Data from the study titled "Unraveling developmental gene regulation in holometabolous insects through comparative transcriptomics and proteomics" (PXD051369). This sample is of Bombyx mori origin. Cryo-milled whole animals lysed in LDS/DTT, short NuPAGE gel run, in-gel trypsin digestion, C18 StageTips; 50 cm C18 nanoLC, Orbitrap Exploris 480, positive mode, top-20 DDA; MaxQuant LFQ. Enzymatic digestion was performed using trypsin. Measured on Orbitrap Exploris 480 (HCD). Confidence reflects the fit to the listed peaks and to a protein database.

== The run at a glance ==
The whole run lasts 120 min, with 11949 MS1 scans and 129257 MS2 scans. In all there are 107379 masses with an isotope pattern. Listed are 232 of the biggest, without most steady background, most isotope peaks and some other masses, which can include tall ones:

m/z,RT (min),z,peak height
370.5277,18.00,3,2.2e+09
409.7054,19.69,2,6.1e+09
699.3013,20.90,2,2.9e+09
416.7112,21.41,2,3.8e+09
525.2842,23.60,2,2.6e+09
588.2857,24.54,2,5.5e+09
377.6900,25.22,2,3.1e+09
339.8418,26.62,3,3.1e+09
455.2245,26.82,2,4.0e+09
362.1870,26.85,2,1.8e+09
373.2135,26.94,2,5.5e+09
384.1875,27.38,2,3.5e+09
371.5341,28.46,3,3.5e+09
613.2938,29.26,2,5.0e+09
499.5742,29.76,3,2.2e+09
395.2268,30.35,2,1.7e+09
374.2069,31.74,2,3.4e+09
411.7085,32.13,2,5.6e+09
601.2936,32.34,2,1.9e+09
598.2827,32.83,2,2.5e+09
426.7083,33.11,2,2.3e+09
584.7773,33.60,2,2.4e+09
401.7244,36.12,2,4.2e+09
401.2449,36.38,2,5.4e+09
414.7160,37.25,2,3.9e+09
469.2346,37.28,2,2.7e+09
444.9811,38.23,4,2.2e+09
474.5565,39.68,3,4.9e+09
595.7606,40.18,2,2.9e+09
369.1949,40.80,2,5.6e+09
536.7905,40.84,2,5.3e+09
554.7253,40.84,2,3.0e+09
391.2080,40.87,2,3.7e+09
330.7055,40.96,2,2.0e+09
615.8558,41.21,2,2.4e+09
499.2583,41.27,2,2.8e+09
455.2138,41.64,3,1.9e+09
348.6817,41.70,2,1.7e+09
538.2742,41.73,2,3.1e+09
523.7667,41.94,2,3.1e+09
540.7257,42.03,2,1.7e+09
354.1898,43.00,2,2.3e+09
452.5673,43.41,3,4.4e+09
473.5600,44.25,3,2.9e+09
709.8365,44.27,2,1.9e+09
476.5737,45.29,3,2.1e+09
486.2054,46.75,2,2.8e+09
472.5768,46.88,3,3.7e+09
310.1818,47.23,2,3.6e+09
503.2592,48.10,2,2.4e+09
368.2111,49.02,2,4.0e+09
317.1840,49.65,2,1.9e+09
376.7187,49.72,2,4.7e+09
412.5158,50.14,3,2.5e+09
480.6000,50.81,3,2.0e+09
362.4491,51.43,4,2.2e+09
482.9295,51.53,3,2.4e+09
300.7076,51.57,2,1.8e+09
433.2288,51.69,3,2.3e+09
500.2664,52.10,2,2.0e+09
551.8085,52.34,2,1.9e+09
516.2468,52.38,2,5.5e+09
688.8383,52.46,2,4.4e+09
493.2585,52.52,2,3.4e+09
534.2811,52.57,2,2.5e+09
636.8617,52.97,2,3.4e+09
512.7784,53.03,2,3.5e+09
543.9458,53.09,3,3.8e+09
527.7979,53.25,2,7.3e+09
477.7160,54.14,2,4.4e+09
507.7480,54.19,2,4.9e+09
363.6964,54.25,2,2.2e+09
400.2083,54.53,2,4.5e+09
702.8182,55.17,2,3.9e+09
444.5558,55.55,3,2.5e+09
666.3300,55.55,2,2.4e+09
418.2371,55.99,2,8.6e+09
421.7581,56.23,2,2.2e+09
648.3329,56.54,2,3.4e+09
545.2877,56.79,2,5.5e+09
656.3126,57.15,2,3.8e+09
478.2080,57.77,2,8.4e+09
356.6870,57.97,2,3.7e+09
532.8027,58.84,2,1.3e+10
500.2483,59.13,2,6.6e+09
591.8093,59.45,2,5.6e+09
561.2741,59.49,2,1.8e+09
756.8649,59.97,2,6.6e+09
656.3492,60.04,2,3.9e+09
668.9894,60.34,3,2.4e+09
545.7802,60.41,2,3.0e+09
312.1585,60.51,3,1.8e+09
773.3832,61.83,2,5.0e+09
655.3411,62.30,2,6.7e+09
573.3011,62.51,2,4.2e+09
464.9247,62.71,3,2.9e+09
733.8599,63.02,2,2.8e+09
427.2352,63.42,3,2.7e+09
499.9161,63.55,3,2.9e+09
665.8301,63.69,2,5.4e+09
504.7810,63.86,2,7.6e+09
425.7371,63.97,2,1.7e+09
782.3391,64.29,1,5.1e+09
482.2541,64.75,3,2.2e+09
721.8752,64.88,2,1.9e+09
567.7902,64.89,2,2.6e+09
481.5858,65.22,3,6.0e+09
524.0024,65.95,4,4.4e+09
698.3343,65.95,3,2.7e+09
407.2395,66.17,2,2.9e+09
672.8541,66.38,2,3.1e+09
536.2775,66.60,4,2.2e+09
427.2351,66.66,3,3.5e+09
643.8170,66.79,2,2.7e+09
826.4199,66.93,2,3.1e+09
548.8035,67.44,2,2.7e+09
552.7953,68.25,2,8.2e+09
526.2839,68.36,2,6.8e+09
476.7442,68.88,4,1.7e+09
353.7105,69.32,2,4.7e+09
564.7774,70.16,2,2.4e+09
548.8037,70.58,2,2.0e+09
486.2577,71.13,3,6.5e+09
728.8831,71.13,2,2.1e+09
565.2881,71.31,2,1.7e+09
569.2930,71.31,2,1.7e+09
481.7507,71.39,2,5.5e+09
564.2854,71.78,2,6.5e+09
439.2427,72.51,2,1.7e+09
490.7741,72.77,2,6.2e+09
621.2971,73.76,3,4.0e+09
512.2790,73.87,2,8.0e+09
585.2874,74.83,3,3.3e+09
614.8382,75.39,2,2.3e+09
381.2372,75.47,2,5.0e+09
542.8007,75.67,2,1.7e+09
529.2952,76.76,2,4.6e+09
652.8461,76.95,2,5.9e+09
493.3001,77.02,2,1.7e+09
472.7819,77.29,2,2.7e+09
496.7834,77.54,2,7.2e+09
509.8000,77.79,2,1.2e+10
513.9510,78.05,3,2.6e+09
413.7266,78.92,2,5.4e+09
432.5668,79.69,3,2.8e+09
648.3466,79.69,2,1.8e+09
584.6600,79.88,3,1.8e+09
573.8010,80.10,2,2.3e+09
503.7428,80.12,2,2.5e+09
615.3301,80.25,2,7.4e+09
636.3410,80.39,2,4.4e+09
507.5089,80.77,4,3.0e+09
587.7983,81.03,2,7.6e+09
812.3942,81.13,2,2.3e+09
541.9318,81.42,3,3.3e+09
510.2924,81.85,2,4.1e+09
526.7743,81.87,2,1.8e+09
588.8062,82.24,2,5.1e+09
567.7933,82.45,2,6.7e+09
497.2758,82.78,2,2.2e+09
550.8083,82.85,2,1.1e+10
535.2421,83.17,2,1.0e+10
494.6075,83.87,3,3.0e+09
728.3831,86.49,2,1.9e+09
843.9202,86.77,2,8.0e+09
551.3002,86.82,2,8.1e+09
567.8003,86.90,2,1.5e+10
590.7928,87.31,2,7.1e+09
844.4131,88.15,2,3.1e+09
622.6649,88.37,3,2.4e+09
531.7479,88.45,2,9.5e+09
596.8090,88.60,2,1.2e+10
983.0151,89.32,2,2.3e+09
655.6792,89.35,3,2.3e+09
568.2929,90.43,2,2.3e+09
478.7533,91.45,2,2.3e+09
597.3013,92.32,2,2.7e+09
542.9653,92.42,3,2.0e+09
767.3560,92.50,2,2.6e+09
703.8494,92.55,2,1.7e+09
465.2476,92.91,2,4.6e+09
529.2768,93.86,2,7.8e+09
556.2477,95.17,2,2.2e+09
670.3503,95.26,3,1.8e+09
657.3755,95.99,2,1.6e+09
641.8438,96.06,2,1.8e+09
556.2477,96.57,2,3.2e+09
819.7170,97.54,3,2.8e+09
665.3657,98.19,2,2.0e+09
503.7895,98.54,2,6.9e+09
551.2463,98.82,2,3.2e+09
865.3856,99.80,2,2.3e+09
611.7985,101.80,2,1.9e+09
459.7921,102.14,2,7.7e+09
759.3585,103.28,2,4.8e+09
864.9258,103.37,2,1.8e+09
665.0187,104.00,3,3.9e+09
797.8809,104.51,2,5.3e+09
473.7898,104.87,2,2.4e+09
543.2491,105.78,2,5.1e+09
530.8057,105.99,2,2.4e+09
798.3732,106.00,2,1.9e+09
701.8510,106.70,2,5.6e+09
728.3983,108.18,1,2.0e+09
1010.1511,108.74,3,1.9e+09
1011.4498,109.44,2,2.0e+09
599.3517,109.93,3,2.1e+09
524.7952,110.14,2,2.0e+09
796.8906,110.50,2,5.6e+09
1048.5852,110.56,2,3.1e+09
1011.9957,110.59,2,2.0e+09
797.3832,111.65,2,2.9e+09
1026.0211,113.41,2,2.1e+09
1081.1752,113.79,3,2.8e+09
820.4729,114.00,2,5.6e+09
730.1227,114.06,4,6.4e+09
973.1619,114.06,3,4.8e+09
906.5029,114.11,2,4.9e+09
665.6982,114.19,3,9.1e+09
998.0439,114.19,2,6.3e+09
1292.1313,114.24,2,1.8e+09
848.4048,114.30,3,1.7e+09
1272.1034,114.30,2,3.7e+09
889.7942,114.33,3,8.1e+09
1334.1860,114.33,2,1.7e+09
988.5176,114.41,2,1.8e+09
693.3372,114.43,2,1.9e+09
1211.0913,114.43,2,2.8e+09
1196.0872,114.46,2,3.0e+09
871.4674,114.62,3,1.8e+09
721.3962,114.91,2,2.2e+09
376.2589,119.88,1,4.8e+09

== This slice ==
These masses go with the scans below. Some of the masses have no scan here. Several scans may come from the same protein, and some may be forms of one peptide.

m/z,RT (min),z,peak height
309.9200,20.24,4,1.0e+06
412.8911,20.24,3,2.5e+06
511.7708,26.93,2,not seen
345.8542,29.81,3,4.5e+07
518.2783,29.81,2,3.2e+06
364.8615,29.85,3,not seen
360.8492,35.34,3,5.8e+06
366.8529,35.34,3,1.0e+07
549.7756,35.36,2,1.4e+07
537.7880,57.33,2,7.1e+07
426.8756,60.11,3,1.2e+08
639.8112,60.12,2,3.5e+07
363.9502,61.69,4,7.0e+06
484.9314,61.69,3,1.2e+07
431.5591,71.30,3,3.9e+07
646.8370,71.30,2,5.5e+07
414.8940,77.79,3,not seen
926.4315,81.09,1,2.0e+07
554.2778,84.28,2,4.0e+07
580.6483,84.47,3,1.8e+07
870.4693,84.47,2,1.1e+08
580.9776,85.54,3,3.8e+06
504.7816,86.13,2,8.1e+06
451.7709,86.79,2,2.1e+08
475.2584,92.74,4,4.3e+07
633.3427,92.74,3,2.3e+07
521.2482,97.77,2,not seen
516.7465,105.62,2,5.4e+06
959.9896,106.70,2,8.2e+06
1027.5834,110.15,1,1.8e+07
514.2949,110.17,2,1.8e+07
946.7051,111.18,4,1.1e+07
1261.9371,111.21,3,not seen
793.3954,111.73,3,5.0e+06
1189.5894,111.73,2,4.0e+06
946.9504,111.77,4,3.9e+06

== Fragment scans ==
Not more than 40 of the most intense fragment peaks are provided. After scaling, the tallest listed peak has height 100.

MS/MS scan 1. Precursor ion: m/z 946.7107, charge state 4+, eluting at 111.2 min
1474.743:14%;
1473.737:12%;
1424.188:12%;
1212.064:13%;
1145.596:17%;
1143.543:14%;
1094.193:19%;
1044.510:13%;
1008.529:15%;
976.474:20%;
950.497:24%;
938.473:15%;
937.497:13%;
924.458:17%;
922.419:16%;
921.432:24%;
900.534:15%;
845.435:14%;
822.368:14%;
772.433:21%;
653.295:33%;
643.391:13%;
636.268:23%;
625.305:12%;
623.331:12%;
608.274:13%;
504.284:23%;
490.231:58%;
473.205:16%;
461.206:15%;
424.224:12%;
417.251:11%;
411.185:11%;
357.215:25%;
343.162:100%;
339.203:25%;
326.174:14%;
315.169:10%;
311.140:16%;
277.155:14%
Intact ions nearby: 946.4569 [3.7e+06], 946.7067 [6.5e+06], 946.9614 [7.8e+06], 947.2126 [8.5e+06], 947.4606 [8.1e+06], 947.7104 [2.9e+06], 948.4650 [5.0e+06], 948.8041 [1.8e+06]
Identified fragments:
623.331  y5
937.497  y8 +TNV
1008.529  y9 +A
1145.596  y10 +H
1473.737  y13 +SLQ
822.368  b7-NH3
411.185  b7-H2O++
921.432  b8-NH3
1474.743  y13 13C
Sequences that fit:
1) QTNVQMHVPVEVGDYTDFYSSLQHATNVGIMFR, uncertain, 60%
From: Fumarylacetoacetase (693082, Q2F699), if the peptide is right

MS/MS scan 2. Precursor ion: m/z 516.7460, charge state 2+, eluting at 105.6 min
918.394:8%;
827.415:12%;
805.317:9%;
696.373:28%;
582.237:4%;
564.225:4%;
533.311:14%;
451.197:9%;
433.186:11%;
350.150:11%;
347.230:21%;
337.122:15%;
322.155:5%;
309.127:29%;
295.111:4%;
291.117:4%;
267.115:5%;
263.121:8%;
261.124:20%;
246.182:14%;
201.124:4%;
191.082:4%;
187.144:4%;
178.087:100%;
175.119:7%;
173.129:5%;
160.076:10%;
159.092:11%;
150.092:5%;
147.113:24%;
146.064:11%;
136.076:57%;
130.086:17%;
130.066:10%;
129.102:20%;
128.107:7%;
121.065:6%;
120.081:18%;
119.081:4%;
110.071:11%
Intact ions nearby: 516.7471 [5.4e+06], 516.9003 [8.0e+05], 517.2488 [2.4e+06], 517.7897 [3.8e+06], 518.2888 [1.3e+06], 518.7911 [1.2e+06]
Identified fragments:
147.113  y1 +K
246.182  y2 +V
347.230  y3 +T
533.311  y4 +W
696.373  y5 +Y
827.415  y6 +M
337.122  b2 +[+42.0106]-YM
129.102  y1-H2O
130.086  y1-NH3
178.087  a1
309.127  a2
173.129  int TV-CO
201.124  int TV
267.115  int MY-CO
295.111  int MY
322.155  int YW-CO
350.150  int YW
433.186  int YWT-H2O
451.197  int YWT
582.237  int MYWT
136.076  immonium Y
159.092  immonium W
Sequences that fit:
1) [+42.0106]-YMYWTVK, probable, 85%
From: Fumarylacetoacetase (693082, Q2F699)

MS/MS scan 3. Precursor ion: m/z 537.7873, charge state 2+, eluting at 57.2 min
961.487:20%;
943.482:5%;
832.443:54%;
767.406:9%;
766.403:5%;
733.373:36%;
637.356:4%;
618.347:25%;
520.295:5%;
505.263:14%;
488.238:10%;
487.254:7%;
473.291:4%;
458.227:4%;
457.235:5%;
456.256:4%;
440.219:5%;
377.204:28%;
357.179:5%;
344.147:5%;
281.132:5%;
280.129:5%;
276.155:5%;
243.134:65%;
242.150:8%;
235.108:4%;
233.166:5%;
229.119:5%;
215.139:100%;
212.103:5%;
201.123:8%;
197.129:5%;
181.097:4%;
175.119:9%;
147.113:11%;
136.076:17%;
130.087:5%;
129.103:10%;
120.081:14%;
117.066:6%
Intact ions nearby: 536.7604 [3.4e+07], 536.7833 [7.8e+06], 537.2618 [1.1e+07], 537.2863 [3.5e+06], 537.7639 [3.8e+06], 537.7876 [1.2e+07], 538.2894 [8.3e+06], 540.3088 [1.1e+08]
Identified fragments:
147.113  y1 +K
276.155  y2 +E
377.204  y3 +T
505.263  y4 +Q
618.347  y5 +I
733.373  y6 +D
832.443  y7 +V
961.487  y8 +E
243.134  b2 +LE
129.103  y1-H2O
130.087  y1-NH3
487.254  y4-H2O
488.238  y4-NH3
943.482  y8-H2O
215.139  a2
201.123  int EV-CO
229.119  int EV
242.150  int IQ
344.147  int EVD
357.179  int DIQ
458.227  int DIQT
Sequences that fit:
1) LEVDIQTEK, secure, 99%
From: Fumarylacetoacetase (693082, Q2F699)

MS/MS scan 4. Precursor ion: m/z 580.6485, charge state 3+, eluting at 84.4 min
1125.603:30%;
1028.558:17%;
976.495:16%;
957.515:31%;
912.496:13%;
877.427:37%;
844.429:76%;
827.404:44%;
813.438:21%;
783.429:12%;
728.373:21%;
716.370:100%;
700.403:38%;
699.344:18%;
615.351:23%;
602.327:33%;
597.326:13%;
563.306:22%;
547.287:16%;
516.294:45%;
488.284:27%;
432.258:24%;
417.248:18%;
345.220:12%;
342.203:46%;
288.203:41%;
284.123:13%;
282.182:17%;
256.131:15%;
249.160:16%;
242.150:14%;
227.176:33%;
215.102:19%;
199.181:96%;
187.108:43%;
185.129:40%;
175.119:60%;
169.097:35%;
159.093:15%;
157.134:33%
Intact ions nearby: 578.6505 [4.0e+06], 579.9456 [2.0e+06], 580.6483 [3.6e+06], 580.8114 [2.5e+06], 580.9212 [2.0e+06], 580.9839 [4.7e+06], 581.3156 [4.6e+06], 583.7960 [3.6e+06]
Identified fragments:
175.119  y1 +R
288.203  y2 +L
417.248  y3 +E
488.284  y4 +A
602.327  y5 +N
716.370  y6 +N
844.429  y7 +Q
957.515  y8 +L
1028.558  y9 +A
1125.603  y10 +P
563.306  y10++
227.176  b2 +LL
342.203  b3 +D
783.429  b8
699.344  y6-NH3
827.404  y7-NH3
597.326  b6-H2O
199.181  a2
157.134  int AL-CO
169.097  int PA
185.129  int AL
187.108  int VS
215.102  int DV
242.150  int LQ
256.131  int SPA
282.182  int PAL
Sequences that fit:
1) LLDVSSPALQNNAELR, secure, 99%
From: Fumarylacetoacetase (693082, Q2F699)

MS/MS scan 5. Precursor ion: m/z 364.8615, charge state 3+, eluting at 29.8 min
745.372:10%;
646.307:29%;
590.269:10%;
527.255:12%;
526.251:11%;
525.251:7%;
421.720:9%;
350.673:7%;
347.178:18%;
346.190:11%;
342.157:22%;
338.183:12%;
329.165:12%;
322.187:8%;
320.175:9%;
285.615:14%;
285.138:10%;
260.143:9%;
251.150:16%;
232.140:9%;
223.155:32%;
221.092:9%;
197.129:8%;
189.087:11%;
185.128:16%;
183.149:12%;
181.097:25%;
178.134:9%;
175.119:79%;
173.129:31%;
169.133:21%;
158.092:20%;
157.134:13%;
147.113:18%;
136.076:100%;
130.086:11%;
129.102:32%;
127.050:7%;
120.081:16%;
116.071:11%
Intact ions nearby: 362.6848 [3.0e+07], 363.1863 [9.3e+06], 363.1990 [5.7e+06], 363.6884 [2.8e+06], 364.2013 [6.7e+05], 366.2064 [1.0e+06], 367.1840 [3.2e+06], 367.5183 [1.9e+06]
Identified fragments:
175.119  y1 +R
232.140  y2 +G
646.307  y5 +GYH[+57.0215]
745.372  y6 +V
421.720  y7++ +P
251.150  b2 +HL
158.092  y1-NH3
223.155  a2
169.133  int PV-CO
197.129  int PV
221.092  int GY
136.076  immonium Y
Sequences that fit:
1) HLPVGYH[+57.0215]GR, favoured, 70%
From: Fumarylacetoacetase (693082, Q2F699), if the peptide is right

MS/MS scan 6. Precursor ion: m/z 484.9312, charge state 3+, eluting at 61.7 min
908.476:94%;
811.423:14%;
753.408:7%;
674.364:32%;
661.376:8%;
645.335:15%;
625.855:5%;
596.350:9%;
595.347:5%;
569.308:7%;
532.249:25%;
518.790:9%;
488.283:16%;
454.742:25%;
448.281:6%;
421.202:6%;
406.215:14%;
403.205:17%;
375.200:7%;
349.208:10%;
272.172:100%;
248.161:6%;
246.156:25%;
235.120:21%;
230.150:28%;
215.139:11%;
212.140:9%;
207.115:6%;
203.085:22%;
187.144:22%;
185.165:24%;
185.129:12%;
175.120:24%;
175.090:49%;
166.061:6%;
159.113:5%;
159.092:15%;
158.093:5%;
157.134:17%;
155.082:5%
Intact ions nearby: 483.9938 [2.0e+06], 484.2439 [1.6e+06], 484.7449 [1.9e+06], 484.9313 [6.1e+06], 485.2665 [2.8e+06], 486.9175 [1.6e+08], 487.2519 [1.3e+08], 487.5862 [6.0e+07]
Identified fragments:
175.120  y1 +R
246.156  y2 +A
375.200  y3 +E
488.283  y4 +I
674.364  y5 +W
811.423  y6 +H
406.215  y6++
908.476  y7 +P
454.742  y7++
518.790  y8++ +K
569.308  y9++ +T
625.855  y10++ +L
661.376  y11++ +A
203.085  b2 +MA
158.093  y1-NH3
175.090  a2
157.134  int AL-CO
185.129  int AL
187.144  int LT-CO
212.140  int TK-H2O
215.139  int LT
230.150  int TK
235.120  int PH
421.202  int PHW
159.092  immonium W
Sequences that fit:
1) MALTKPHWIEAR, secure, 99%
From: Fumarylacetoacetase (693082, Q2F699)

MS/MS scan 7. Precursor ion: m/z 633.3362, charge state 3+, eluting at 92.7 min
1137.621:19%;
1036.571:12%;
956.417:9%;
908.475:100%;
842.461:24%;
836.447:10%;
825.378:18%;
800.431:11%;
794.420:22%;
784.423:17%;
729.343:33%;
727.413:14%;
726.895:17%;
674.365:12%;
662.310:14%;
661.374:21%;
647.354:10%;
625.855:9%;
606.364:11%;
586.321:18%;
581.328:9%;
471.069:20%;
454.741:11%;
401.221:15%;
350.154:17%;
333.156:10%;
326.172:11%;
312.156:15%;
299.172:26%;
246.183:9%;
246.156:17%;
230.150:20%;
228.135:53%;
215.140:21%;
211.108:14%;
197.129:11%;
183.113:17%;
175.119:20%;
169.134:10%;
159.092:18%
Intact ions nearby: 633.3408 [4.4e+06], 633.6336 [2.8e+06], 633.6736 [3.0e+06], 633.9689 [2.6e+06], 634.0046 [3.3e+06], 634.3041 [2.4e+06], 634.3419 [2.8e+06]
Compared with scan 6, the neutral mass is about 445.22 Da heavier. Shared peaks include scan 6's y1, y2, y5, y7, y7++, y10++ and y11++.
Identified fragments:
175.119  y1 +R
246.156  y2 +A
674.365  y5 +WIE
908.475  y7 +PH
454.741  y7++
1036.571  y8 +K
1137.621  y9 +T
625.855  y10++ +L
661.374  y11++ +A
726.895  y12++ +M
800.431  y13++ +F
228.135  b2 +LN
299.172  b3 +A
211.108  b2-NH3
197.129  int LT-H2O
215.140  int LT
230.150  int TK
333.156  int NAF
350.154  int AFM
159.092  immonium W
Sequences that fit:
1) LNAFMALTKPHWIEAR, probable, 90%
From: Fumarylacetoacetase (693082, Q2F699)

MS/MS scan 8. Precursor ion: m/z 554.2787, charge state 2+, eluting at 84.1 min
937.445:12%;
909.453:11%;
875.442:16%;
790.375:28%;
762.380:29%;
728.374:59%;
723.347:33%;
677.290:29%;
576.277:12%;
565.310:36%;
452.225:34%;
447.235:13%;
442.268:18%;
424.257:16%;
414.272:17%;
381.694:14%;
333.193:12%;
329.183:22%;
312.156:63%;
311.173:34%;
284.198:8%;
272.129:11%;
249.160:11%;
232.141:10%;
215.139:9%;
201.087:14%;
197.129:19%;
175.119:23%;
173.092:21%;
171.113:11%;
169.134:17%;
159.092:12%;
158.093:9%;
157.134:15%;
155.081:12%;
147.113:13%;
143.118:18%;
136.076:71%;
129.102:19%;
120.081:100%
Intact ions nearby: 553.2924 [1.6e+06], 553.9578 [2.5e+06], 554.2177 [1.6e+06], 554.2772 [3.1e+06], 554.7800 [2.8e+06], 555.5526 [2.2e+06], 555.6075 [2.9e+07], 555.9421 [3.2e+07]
Identified fragments:
147.113  y1 +K
333.193  y2 +W
447.235  y3 +N
576.277  y4 +E
723.347  y5 +F
201.087  b2 +EA
129.102  y1-H2O
173.092  a2
120.081  immonium F
159.092  immonium W
Sequences that fit:
1) EAALFENWK, secure, 99%
From: Fumarylacetoacetase (693082, Q2F699)

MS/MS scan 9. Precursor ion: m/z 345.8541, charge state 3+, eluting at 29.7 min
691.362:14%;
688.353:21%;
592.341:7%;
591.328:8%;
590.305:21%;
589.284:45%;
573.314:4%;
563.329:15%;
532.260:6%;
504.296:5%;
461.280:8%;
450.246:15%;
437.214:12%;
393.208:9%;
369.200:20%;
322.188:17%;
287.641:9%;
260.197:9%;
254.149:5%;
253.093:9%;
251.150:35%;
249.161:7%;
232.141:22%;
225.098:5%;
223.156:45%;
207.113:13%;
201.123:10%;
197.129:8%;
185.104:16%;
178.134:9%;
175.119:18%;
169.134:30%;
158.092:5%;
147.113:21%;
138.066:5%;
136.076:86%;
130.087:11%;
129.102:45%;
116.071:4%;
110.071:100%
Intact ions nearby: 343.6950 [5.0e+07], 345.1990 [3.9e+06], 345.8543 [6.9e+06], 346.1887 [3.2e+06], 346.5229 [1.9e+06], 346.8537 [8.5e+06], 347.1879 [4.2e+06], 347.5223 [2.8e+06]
Identified fragments:
175.119  y1 +R
232.141  y2 +G
369.200  y3 +H
185.104  y3++
532.260  y4 +Y
589.284  y5 +G
688.353  y6 +V
393.208  y7++ +P
251.150  b2 +HL
504.296  b5 +PVG
158.092  y1-NH3
223.156  a2
169.134  int PV-CO
197.129  int PV
254.149  int PVG
110.071  immonium H
136.076  immonium Y
Sequences that fit:
1) HLPVGYHGR, secure, 99%
From: Fumarylacetoacetase (693082, Q2F699)

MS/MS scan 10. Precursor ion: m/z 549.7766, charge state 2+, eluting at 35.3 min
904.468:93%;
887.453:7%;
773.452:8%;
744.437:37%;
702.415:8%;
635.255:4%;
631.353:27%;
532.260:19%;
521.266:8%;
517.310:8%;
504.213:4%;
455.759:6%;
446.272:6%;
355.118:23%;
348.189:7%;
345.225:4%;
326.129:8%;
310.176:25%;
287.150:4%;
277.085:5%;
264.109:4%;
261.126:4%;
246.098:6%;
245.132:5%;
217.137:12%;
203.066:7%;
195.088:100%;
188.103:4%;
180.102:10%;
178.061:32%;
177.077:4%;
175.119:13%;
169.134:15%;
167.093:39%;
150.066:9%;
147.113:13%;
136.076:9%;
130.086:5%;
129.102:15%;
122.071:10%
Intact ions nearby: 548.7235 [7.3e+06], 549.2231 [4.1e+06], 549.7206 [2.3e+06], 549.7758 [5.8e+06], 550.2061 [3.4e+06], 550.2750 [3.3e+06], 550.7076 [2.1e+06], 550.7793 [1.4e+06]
Identified fragments:
175.119  y1 +R
345.225  y3 +GL
446.272  y4 +T
517.310  y5 +A
631.353  y6 +N
744.437  y7 +L
904.468  y8 +C[+57.0215]
521.266  y9++ +H
195.088  b2 +GH
355.118  b3 +C[+57.0215]
177.077  b2-H2O
167.093  a2
Sequences that fit:
1) GHC[+57.0215]LNATGLR, secure, 99%
From: Fumarylacetoacetase (693082, Q2F699)
Likely co-fragmented peptide: MGHAGAIISGGK (2+), giving y1 147.113, b3 326.129, y4 348.189, y8 702.415, y9 773.452

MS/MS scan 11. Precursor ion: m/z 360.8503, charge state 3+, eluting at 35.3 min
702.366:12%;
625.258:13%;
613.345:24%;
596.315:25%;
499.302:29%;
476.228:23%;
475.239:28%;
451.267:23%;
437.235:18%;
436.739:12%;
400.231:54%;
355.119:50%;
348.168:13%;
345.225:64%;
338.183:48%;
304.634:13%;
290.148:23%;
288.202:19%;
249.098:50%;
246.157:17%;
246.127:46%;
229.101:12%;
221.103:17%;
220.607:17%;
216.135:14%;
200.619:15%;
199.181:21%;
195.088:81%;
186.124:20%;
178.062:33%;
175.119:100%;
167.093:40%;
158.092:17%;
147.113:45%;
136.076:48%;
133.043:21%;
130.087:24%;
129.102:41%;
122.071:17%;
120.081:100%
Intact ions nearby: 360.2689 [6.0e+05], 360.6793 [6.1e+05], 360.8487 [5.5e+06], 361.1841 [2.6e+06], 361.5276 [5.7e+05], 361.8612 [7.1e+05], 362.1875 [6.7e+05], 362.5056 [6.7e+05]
Against scan 10, the neutral mass is about 18.01 Da lighter. The peaks in common include scan 10's b2, b3, y1 and y3. Shifted by that mass: scan 10's y5 to 499.302, y6 to 613.345.
Identified fragments:
175.119  y1 +R
288.202  y2 +L
345.225  y3 +G
499.302  y5 +AT[-18.0106]
613.345  y6 +N
195.088  b2 +GH
355.119  b3 +C[+57.0215]
178.062  b3++
158.092  y1-NH3
596.315  y6-NH3
167.093  a2
133.043  immonium C(cam)
Sequences that fit:
1) GHC[+57.0215]LNAT[-18.0106]GLR, probable, 85%
From: Fumarylacetoacetase (693082, Q2F699)

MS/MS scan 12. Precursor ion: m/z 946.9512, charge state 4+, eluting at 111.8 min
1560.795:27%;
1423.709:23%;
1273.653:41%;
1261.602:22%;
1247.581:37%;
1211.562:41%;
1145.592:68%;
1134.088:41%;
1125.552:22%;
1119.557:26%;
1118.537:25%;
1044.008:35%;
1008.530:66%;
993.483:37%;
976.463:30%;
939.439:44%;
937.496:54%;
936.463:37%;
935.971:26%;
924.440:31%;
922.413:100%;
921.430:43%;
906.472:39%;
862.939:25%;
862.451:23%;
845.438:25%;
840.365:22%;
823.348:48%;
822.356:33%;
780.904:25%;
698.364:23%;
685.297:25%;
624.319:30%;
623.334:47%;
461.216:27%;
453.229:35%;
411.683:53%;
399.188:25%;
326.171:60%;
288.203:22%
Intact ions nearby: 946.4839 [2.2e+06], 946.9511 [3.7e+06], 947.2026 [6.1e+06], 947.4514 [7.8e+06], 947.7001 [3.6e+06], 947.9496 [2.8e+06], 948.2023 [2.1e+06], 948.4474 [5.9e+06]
Identified fragments:
453.229  y3 +MFR
623.334  y5 +GI
937.496  y8 +TNV
1008.530  y9 +A
1145.592  y10 +H
1273.653  y11 +Q
1560.795  y14 +SSL
780.904  y14++
935.971  y16++ +FY
624.319  y16+++
993.483  y17++ +D
1044.008  y18++ +T
1211.562  y21++ +GDY
840.365  b7
939.439  b8 +V
685.297  b6-H2O
822.356  b7-H2O
823.348  b7-NH3
411.683  b7-H2O++
921.430  b8-H2O
922.413  b8-NH3
461.216  b8-H2O++
1118.537  b10-NH3
1247.581  b11-NH3
326.171  int PVE
Sequences that fit:
1) QTN[+0.9840]VQMHVPVEVGDYTDFYSSLQHATNVGIMFR, favoured, 80%
2) QTNVQ[+0.9840]MHVPVEVGDYTDFYSSLQHATNVGIMFR, outside chance, 10%
Positional isomers that this scan does not fully resolve.
From: Fumarylacetoacetase (693082, Q2F699)

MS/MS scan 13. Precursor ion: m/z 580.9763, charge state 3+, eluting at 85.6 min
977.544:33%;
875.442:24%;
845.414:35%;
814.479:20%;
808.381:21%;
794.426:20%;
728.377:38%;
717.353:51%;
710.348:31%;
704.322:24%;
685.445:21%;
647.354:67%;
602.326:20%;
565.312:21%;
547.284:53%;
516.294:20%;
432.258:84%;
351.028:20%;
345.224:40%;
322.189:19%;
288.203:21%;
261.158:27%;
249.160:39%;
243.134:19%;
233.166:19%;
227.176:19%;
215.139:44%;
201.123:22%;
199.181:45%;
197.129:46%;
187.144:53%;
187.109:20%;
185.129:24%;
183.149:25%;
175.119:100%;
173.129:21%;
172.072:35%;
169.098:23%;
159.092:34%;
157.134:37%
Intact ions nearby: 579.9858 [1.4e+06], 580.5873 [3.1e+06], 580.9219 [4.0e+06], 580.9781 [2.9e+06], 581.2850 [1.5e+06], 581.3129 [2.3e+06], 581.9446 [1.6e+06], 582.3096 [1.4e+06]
Relative to scan 4, this peptide measures about 0.98 Da heavier. Recurring here: that scan's b2, y1, y2 and y5. Shifted by that mass: scan 4's y6 to 717.353, y7 to 845.414.
Identified fragments:
175.119  y1 +R
288.203  y2 +L
602.326  y5 +NAE
717.353  y6 +N[+0.9840]
845.414  y7 +Q
227.176  b2 +LL
199.181  a2
Sequences that fit:
1) LLDVSSPALQN[+0.9840]NAELR, probable, 85%
From: Fumarylacetoacetase (693082, Q2F699)

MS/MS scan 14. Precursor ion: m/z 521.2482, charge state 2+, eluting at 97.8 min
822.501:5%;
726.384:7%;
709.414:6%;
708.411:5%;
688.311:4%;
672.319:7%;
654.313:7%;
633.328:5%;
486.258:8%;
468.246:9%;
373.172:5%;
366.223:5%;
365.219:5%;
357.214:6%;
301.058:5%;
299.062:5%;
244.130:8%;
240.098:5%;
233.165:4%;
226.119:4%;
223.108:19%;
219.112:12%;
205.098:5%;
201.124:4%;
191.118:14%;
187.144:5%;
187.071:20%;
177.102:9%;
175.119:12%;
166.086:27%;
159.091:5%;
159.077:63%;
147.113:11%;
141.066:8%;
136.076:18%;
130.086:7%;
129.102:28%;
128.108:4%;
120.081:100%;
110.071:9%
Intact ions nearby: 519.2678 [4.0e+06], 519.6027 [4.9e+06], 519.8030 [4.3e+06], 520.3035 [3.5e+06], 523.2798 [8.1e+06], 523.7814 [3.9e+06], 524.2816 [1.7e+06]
Identified fragments:
166.086  y1 +F
223.108  y2 +G
726.384  y6
187.071  b2 +DA
672.319  b6
205.098  y2-H2O
654.313  b6-H2O
159.077  a2
244.130  int DK
357.214  int DKI
373.172  int EDK
486.258  int EDKI
120.081  immonium F
Sequences that fit:
1) DAEDKIFGF, secure, 99%
From: Fumarylacetoacetase (693082, Q2F699)

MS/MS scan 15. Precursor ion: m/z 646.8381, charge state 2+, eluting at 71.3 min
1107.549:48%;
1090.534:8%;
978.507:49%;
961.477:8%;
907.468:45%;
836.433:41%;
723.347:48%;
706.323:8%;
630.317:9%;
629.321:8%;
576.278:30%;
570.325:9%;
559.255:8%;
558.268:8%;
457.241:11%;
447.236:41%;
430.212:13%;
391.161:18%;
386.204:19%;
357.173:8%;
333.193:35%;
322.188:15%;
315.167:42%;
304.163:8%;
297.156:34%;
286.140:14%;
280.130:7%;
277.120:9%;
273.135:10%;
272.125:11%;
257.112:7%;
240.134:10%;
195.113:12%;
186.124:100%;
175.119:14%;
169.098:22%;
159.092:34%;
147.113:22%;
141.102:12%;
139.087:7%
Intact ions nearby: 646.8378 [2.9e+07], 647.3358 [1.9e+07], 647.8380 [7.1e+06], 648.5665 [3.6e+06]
Compared with scan 8, the neutral mass is about 185.12 Da heavier. Recurring here: that scan's y1, y2, y3, y4 and y5. Shifted by that mass: that scan's b2 to 386.204 (b4 here).
Identified fragments:
147.113  y1 +K
333.193  y2 +W
447.236  y3 +N
576.278  y4 +E
723.347  y5 +F
836.433  y6 +L
907.468  y7 +A
978.507  y8 +A
1107.549  y9 +E
186.124  b2 +GK
315.167  b3 +E
386.204  b4 +A
457.241  b5 +A
570.325  b6 +L
430.212  y3-NH3
558.268  y4-H2O
559.255  y4-NH3
706.323  y5-NH3
961.477  y8-NH3
169.098  b2-NH3
297.156  b3-H2O
272.125  int EAA
277.120  int FE
391.161  int FEN
159.092  immonium W
Sequences that fit:
1) GKEAALFENWK, secure, 99%
From: Fumarylacetoacetase (693082, Q2F699)

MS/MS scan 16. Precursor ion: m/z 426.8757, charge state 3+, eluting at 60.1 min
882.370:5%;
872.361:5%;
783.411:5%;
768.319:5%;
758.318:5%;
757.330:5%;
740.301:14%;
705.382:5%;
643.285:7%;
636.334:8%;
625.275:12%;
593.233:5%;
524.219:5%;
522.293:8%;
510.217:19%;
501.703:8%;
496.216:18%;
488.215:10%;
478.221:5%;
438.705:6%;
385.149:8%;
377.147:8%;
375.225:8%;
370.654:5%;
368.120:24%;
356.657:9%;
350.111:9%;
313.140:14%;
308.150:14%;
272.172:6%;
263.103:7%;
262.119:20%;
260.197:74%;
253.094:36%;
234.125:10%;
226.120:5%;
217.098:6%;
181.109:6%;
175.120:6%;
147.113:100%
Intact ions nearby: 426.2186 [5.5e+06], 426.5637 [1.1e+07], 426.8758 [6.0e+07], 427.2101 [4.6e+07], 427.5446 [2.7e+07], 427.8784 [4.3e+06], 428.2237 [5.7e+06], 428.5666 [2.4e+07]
Identified fragments:
147.113  y1 +K
260.197  y2 +I
375.225  y3 +D
522.293  y4 +F
636.334  y5 +N
783.411  y6 +F
253.094  b2 +HD
368.120  b3 +D
496.216  b4 +K
643.285  b5 +F
757.330  b6 +N
510.217  b8++ +FD
350.111  b3-H2O
625.275  b5-H2O
313.140  b5-H2O++
740.301  b6-NH3
370.654  b6-NH3++
501.703  b8-NH3++
234.125  int FN-CO
262.119  int FN
263.103  int FD
377.147  int NFD
524.219  int FNFD
Sequences that fit:
1) HDDKFNFDIK, secure, 99%
From: Fumarylacetoacetase (693082, Q2F699)

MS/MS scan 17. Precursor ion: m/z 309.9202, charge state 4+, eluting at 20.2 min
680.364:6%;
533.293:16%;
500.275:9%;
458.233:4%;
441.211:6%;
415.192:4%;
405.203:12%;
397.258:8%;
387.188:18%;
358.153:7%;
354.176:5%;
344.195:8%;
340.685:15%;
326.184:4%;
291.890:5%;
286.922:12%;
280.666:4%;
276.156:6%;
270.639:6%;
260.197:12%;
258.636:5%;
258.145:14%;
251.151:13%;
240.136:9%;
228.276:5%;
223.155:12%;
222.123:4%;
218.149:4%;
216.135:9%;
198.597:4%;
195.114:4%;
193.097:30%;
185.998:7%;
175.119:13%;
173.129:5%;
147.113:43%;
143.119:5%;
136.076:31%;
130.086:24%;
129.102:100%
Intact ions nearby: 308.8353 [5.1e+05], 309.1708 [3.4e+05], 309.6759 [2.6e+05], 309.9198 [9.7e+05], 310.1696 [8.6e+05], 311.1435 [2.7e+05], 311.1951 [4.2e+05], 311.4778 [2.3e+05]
Identified fragments:
147.113  y1 +K
276.156  y2 +E
405.203  y3 +E
533.293  y4 +K
680.364  y5 +F
340.685  y5++
216.135  b2 +SK
344.195  b3 +Q
458.233  b4 +N
129.102  y1-H2O
130.086  y1-NH3
258.145  y2-H2O
387.188  y3-H2O
258.636  y4-NH3++
326.184  b3-H2O
441.211  b4-NH3
270.639  b5-NH3++
Sequences that fit:
1) SKQNVFKEEK, secure, 99%
From: Fumarylacetoacetase (693082, Q2F699)

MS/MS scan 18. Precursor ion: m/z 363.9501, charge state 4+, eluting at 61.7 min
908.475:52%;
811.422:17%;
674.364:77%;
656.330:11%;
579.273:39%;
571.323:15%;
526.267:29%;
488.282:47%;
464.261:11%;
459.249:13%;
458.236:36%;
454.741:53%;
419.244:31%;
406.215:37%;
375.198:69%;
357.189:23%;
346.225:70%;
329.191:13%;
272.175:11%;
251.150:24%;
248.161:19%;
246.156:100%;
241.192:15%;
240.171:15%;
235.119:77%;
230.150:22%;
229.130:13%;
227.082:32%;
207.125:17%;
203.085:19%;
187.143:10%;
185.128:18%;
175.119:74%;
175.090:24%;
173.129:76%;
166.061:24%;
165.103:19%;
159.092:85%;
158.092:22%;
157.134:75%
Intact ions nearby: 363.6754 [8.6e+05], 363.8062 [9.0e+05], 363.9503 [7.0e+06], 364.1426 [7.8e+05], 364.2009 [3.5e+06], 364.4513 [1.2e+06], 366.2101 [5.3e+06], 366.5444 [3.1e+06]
The same neutral mass as scan 6, in a different charge state and at about the same time. Shared peaks include scan 6's y2, y3, y4, y5, y6, y6++, y7 and y7++.
Identified fragments:
175.119  y1 +R
246.156  y2 +A
375.198  y3 +E
488.282  y4 +I
674.364  y5 +W
811.422  y6 +H
406.215  y6++
908.475  y7 +P
454.741  y7++
203.085  b2 +MA
158.092  y1-NH3
229.130  y2-NH3
357.189  y3-H2O
175.090  a2
157.134  int AL-CO
185.128  int AL
207.125  int PH-CO
230.150  int TK
235.119  int PH
464.261  int TKPH
159.092  immonium W
Sequences that fit:
1) MALTKPHWIEAR, secure, 99%
From: Fumarylacetoacetase (693082, Q2F699)

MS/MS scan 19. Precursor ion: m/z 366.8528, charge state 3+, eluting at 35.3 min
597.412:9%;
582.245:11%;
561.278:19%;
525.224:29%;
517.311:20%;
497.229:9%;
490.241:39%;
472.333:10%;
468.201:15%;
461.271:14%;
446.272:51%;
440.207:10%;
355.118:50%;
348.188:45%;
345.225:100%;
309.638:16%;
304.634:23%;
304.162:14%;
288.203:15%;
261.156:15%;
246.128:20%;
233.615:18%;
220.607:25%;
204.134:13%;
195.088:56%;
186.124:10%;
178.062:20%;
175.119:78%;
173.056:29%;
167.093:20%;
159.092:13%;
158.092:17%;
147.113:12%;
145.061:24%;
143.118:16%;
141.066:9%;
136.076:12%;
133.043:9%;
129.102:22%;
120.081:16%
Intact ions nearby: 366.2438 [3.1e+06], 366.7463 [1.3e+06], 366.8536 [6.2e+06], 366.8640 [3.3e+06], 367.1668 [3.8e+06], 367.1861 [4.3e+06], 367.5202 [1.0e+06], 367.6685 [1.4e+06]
The same neutral mass as scan 10, at another charge and at about the same time. Shared peaks include scan 10's b2, b3, y1, y3, y4 and y5.
Identified fragments:
175.119  y1 +R
288.203  y2 +L
345.225  y3 +G
446.272  y4 +T
517.311  y5 +A
195.088  b2 +GH
355.118  b3 +C[+57.0215]
178.062  b3++
468.201  b4 +L
582.245  b5 +N
158.092  y1-NH3
167.093  a2
440.207  a4
525.224  int HC[+57.0215]LN
133.043  immonium C(cam)
Sequences that fit:
1) GHC[+57.0215]LNATGLR, secure, 99%
From: Fumarylacetoacetase (693082, Q2F699)

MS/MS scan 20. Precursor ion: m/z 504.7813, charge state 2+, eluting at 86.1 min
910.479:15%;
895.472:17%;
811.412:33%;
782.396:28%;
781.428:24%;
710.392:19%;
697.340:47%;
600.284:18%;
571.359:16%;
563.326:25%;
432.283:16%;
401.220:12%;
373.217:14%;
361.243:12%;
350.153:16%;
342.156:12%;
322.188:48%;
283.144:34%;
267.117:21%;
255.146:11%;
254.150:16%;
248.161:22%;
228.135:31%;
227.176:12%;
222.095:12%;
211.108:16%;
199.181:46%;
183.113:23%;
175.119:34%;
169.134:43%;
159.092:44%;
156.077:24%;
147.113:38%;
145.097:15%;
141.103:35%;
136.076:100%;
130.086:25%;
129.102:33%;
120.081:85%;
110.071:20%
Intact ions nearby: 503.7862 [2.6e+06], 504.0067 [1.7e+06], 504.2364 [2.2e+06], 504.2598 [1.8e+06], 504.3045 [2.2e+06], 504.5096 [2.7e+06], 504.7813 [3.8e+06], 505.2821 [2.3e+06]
Identified fragments:
147.113  y1 +K
248.161  y2 +T
361.243  y3 +L
432.283  y4 +A
563.326  y5 +M
710.392  y6 +F
781.428  y7 +A
895.472  y8 +N
228.135  b2 +LN
129.102  y1-H2O
130.086  y1-NH3
211.108  b2-NH3
350.153  int AFM
120.081  immonium F
Sequences that fit:
1) LNAFMALTK, secure, 99%
From: Fumarylacetoacetase (693082, Q2F699)

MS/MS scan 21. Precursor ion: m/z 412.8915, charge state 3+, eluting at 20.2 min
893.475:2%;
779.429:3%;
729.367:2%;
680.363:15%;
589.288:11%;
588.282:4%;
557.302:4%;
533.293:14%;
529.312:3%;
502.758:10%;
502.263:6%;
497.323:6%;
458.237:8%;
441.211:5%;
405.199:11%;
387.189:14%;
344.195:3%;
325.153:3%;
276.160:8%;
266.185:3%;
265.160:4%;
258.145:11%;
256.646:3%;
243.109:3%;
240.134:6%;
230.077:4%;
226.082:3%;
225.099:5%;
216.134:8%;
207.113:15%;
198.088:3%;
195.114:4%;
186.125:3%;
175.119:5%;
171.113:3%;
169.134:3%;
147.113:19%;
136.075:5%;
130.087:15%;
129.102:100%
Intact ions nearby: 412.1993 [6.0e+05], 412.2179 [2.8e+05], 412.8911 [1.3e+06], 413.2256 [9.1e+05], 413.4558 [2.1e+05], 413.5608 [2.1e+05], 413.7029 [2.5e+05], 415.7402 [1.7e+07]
Same neutral mass as scan 17, in a different charge state and at about the same time. Shared peaks include that scan's b2, b3, b4, y1, y3, y4 and y5.
Identified fragments:
147.113  y1 +K
405.199  y3 +EE
533.293  y4 +K
680.363  y5 +F
779.429  y6 +V
893.475  y7 +N
216.134  b2 +SK
344.195  b3 +Q
458.237  b4 +N
557.302  b5 +V
129.102  y1-H2O
130.087  y1-NH3
258.145  y2-H2O
387.189  y3-H2O
502.263  y8-H2O++
502.758  y8-NH3++
441.211  b4-NH3
529.312  a5
243.109  int QN
Sequences that fit:
1) SKQNVFKEEK, secure, 99%
From: Fumarylacetoacetase (693082, Q2F699)

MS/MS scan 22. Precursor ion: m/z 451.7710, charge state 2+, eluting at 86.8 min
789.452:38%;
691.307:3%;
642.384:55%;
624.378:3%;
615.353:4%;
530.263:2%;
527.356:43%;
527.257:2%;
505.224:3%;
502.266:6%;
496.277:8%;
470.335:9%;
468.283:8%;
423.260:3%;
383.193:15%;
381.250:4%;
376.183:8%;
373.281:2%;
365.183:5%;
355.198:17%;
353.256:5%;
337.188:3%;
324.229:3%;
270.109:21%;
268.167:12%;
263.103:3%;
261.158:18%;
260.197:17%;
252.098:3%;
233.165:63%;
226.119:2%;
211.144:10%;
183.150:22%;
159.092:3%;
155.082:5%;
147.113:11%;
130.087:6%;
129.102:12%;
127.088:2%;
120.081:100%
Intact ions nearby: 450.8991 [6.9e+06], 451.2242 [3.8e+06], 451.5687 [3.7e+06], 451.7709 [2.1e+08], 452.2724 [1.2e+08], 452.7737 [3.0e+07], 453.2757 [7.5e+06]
Identified fragments:
147.113  y1 +K
260.197  y2 +L
373.281  y3 +L
470.335  y4 +P
527.356  y5 +G
642.384  y6 +D
789.452  y7 +F
261.158  b2 +LF
376.183  b3 +D
530.263  b5 +GP
129.102  y1-H2O
130.087  y1-NH3
624.378  y6-H2O
233.165  a2
502.266  a5
127.088  int GP-CO
155.082  int GP
183.150  int PL-CO
211.144  int PL
263.103  int FD
268.167  int GPL
270.109  int DGP
324.229  int PLL
381.250  int GPLL
383.193  int DGPL
120.081  immonium F
Sequences that fit:
1) LFDGPLLK, secure, 99%
From: Fumarylacetoacetase (693082, Q2F699)

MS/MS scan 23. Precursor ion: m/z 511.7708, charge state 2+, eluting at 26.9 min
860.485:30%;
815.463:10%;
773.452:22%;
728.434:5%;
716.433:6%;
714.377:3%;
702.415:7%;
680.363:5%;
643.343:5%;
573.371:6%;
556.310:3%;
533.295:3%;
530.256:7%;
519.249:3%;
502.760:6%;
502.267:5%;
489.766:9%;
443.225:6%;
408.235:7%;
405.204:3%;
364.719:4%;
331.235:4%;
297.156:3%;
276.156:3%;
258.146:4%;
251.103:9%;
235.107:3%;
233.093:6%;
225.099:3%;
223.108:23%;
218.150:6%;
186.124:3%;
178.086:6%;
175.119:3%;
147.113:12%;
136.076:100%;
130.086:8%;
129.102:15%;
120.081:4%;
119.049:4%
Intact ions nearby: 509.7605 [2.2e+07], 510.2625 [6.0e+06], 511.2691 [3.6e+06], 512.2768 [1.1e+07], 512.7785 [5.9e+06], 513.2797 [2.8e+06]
Identified fragments:
147.113  y1 +K
276.156  y2 +E
533.295  y4 +KE
680.363  y5 +F
129.102  y1-H2O
130.086  y1-NH3
258.146  y2-H2O
225.099  b2-H2O
502.267  prec-H2O++
502.760  prec-NH3++
120.081  immonium F
Sequences that fit:
1) QNVFKEEK as its M+1 isotope, probable, 95%
From: Fumarylacetoacetase (693082, Q2F699)

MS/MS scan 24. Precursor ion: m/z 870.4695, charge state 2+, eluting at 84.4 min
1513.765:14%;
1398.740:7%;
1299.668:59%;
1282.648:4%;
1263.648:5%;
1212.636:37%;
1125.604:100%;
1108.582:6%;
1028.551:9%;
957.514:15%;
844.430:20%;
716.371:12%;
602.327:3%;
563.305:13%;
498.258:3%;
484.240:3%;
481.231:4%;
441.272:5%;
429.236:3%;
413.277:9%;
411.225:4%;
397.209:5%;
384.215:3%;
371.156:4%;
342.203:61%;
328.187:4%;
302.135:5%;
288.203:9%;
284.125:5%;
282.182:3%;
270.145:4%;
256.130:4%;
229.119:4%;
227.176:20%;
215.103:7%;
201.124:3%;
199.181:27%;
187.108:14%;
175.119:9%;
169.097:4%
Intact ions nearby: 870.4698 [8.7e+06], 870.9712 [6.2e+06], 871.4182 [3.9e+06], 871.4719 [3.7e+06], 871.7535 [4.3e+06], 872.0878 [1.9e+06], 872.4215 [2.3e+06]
The same neutral mass as scan 4, at another charge and at about the same time. Recurring here: scan 4's y2, y5, y6, y7, y8, y9, y10 and y10++.
Identified fragments:
175.119  y1 +R
288.203  y2 +L
602.327  y5 +NAE
716.371  y6 +N
844.430  y7 +Q
957.514  y8 +L
1028.551  y9 +A
1125.604  y10 +P
563.305  y10++
1212.636  y11 +S
1299.668  y12 +S
1398.740  y13 +V
1513.765  y14 +D
227.176  b2 +LL
342.203  b3 +D
441.272  b4 +V
1108.582  y10-NH3
1282.648  y12-NH3
199.181  a2
413.277  a4
169.097  int PA
187.108  int VS
201.124  int LD-CO
215.103  int DV
229.119  int LD
256.130  int SPA
282.182  int PAL
284.125  int DVS-H2O
302.135  int DVS
328.187  int LDV
Sequences that fit:
1) LLDVSSPALQNNAELR, secure, 99%
From: Fumarylacetoacetase (693082, Q2F699)

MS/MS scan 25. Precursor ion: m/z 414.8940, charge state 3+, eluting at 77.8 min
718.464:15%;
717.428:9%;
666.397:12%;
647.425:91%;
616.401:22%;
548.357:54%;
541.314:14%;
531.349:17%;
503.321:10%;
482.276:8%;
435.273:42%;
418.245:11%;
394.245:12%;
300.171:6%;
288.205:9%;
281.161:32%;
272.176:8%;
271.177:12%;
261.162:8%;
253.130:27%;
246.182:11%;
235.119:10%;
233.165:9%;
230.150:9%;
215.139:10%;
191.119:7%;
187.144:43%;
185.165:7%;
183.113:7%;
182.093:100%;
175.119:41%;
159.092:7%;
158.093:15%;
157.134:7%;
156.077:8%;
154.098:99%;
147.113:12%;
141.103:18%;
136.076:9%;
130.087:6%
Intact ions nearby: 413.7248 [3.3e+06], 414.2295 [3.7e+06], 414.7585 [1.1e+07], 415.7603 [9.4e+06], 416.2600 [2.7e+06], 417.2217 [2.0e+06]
Identified fragments:
156.077  y1 +H
253.130  y2 +P
191.119  y3++ +K
482.276  y4 +T
666.397  y6 +AL
235.119  y2-H2O
281.161  b3-H2O
271.177  a3
Sequences that fit:
1) LNAFMALTKPH, favoured, 70%
From: Fumarylacetoacetase (693082, Q2F699), if the peptide is right

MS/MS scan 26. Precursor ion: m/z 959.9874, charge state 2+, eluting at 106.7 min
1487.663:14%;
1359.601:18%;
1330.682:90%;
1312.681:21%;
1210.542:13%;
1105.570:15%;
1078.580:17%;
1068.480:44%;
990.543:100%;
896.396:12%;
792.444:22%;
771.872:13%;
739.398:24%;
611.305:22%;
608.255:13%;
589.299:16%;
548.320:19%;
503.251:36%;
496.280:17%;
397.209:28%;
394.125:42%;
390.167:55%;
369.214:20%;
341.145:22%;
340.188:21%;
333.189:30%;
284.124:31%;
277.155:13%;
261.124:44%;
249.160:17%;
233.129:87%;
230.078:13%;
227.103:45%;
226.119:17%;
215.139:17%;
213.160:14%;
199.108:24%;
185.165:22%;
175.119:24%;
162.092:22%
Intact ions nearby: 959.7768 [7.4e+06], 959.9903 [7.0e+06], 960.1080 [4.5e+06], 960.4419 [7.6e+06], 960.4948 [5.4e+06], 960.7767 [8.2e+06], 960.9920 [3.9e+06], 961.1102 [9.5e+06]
Identified fragments:
175.119  y1 +R
548.320  y4 +PYL
792.444  y6 +PF
990.543  y8 +PT
1105.570  y9 +D
1330.682  y11 +PQ
213.160  b2 +IV
589.299  b5 +DNF
1312.681  y11-H2O
185.165  a2
341.145  int PQD
Sequences that fit:
1) IVDNFPQDPTPFPYLR, probable, 90%
From: Fumarylacetoacetase (693082, Q2F699)

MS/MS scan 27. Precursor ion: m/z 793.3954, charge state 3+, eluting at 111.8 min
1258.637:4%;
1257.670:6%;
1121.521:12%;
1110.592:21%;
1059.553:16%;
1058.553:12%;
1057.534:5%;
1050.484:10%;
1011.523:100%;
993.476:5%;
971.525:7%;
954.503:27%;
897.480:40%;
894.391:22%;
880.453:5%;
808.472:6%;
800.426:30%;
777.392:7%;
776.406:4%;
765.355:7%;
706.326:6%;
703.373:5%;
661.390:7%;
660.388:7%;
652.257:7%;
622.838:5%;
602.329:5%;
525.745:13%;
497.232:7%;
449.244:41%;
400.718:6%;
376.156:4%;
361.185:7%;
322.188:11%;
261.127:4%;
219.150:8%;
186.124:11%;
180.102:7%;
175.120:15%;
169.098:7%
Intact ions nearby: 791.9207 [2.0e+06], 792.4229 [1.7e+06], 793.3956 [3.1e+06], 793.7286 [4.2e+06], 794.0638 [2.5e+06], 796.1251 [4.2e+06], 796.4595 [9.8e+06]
Identified fragments:
175.120  y1 +R
361.185  y3 +GE
602.329  y5 +QL
703.373  y6 +T
800.426  y7 +P
400.718  y7++
897.480  y8 +P
449.244  y8++
954.503  y9 +G
1011.523  y10 +G
1110.592  y11 +V
1257.670  y12 +F
261.127  b2 +LM[+15.9949]
376.156  b3 +D
652.257  b5 +FE
765.355  b6 +L
894.391  b7 +E
993.476  b8 +V
1050.484  b9 +G
1121.521  b10 +A
880.453  y8-NH3
Sequences that fit:
1) LM[+15.9949]DFELEVGAFVGGPPTQLGER, secure, 99%
From: Fumarylacetoacetase (693082, Q2F699)

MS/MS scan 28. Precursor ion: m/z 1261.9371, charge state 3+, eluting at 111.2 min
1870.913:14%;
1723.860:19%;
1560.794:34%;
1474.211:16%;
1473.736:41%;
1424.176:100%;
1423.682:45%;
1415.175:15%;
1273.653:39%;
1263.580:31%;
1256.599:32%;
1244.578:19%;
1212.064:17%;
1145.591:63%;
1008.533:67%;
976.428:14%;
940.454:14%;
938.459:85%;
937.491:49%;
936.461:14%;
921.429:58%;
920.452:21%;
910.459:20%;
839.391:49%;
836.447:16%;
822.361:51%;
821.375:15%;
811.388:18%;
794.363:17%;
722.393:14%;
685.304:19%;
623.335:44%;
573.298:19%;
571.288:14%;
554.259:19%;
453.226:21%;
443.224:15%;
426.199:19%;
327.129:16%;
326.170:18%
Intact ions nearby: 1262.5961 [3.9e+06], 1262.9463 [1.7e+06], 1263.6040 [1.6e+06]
Identified fragments:
453.226  y3 +MFR
623.335  y5 +GI
722.393  y6 +V
836.447  y7 +N
937.491  y8 +T
1008.533  y9 +A
1145.591  y10 +H
573.298  y10++
1273.653  y11 +Q
1560.794  y14 +SSL
1723.860  y15 +Y
1870.913  y16 +F
1423.682  y25++
443.224  b4
571.288  b5 +Q
839.391  b7 +MH
938.459  b8 +V
1424.176  b25++
1256.599  y11-NH3
327.129  b3-NH3
426.199  b4-NH3
554.259  b5-NH3
685.304  b6-NH3
821.375  b7-H2O
822.361  b7-NH3
920.452  b8-H2O
921.429  b8-NH3
1415.175  b25-H2O++
811.388  a7
910.459  a8
326.170  int PVE
Sequences that fit:
1) QTNVQMHVPVEVGDYTDFYSSLQHATNVGIMFR, secure, 99%
From: Fumarylacetoacetase (693082, Q2F699)

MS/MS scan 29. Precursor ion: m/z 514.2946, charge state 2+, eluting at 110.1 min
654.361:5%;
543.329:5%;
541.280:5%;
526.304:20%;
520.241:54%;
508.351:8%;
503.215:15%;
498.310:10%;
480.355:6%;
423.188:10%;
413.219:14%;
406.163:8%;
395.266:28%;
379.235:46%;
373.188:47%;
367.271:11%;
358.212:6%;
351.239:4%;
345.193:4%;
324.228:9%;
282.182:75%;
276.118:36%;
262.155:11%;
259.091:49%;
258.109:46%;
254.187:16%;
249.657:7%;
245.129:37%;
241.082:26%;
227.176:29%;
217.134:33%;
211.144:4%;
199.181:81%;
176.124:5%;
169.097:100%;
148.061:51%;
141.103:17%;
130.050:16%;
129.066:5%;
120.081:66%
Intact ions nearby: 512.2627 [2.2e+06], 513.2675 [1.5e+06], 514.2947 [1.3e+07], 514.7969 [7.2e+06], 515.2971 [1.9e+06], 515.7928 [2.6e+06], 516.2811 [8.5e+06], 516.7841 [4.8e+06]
Identified fragments:
148.061  y1 +E
276.118  y2 +Q
423.188  y3 +F
520.241  y4 +P
227.176  b2 +LL
324.228  b3 +P
395.266  b4 +A
508.351  b5 +I
130.050  y1-H2O
258.109  y2-H2O
259.091  y2-NH3
406.163  y3-NH3
503.215  y4-NH3
199.181  a2
367.271  a4
480.355  a5
141.103  int PA-CO
169.097  int PA
211.144  int LP
217.134  int PF-CO
245.129  int PF
282.182  int LPA
358.212  int IPF
373.188  int PFQ
379.235  int PAIP
526.304  int PAIPF
654.361  int PAIPFQ
120.081  immonium F
Sequences that fit:
1) LLPAIPFQE, secure, 99%
From: Fumarylacetoacetase (693082, Q2F699)

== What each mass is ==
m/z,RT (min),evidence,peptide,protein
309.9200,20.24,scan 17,SKQNVFKEEK,Fumarylacetoacetase (Q2F699)
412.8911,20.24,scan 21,SKQNVFKEEK,Fumarylacetoacetase (Q2F699)
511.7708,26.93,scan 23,QNVFKEEK as its M+1 isotope,Fumarylacetoacetase (Q2F699)
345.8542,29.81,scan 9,HLPVGYHGR,Fumarylacetoacetase (Q2F699)
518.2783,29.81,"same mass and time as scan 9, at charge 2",HLPVGYHGR,Fumarylacetoacetase (Q2F699)
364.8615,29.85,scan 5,HLPVGYH[+57.0215]GR (uncertain),"Fumarylacetoacetase (Q2F699), if the peptide is right"
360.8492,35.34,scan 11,GHC[+57.0215]LNAT[-18.0106]GLR,Fumarylacetoacetase (Q2F699)
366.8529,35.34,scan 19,GHC[+57.0215]LNATGLR,Fumarylacetoacetase (Q2F699)
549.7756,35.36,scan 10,GHC[+57.0215]LNATGLR,Fumarylacetoacetase (Q2F699)
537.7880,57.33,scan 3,LEVDIQTEK,Fumarylacetoacetase (Q2F699)
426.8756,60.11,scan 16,HDDKFNFDIK,Fumarylacetoacetase (Q2F699)
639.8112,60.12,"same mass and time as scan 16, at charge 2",HDDKFNFDIK,Fumarylacetoacetase (Q2F699)
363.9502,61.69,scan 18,MALTKPHWIEAR,Fumarylacetoacetase (Q2F699)
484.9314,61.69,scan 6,MALTKPHWIEAR,Fumarylacetoacetase (Q2F699)
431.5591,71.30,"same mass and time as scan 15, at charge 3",GKEAALFENWK,Fumarylacetoacetase (Q2F699)
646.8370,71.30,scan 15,GKEAALFENWK,Fumarylacetoacetase (Q2F699)
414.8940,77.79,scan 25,LNAFMALTKPH (uncertain),"Fumarylacetoacetase (Q2F699), if the peptide is right"
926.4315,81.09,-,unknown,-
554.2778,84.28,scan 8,EAALFENWK,Fumarylacetoacetase (Q2F699)
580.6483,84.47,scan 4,LLDVSSPALQNNAELR,Fumarylacetoacetase (Q2F699)
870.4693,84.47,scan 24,LLDVSSPALQNNAELR,Fumarylacetoacetase (Q2F699)
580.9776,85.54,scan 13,LLDVSSPALQN[+0.9840]NAELR,Fumarylacetoacetase (Q2F699)
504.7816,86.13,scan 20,LNAFMALTK,Fumarylacetoacetase (Q2F699)
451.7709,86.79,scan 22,LFDGPLLK,Fumarylacetoacetase (Q2F699)
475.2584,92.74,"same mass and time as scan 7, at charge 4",LNAFMALTKPHWIEAR,Fumarylacetoacetase (Q2F699)
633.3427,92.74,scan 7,LNAFMALTKPHWIEAR,Fumarylacetoacetase (Q2F699)
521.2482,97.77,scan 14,DAEDKIFGF,Fumarylacetoacetase (Q2F699)
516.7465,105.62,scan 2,[+42.0106]-YMYWTVK,Fumarylacetoacetase (Q2F699)
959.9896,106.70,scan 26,IVDNFPQDPTPFPYLR,Fumarylacetoacetase (Q2F699)
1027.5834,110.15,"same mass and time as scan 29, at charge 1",LLPAIPFQE,Fumarylacetoacetase (Q2F699)
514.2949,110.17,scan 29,LLPAIPFQE,Fumarylacetoacetase (Q2F699)
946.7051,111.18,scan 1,QTNVQMHVPVEVGDYTDFYSSLQHATNVGIMFR (uncertain),"Fumarylacetoacetase (Q2F699), if the peptide is right"
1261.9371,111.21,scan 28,QTNVQMHVPVEVGDYTDFYSSLQHATNVGIMFR,Fumarylacetoacetase (Q2F699)
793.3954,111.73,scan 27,LM[+15.9949]DFELEVGAFVGGPPTQLGER,Fumarylacetoacetase (Q2F699)
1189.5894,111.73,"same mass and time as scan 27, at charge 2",LM[+15.9949]DFELEVGAFVGGPPTQLGER,Fumarylacetoacetase (Q2F699)
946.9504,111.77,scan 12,QTN[+0.9840]VQMHVPVEVGDYTDFYSSLQHATNVGIMFR (site uncertain),Fumarylacetoacetase (Q2F699)

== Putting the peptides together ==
- Scans 2, 3, 4, 6, 7, 8, 9, 10, 11, 12, 13, 14, 15, 16, 17, 18, 19, 20, 21, 22, 23, 24, 26, 27, 28 and 29: 19 peptides of Fumarylacetoacetase (693082, Q2F699). These scans cover residues 50-83, 89-104, 111-163, 196-217, 222-230, 275-309, 323-329, 396-405 and 415-423 of its 423 residues. Scans 1, 5 and 25 may belong here too.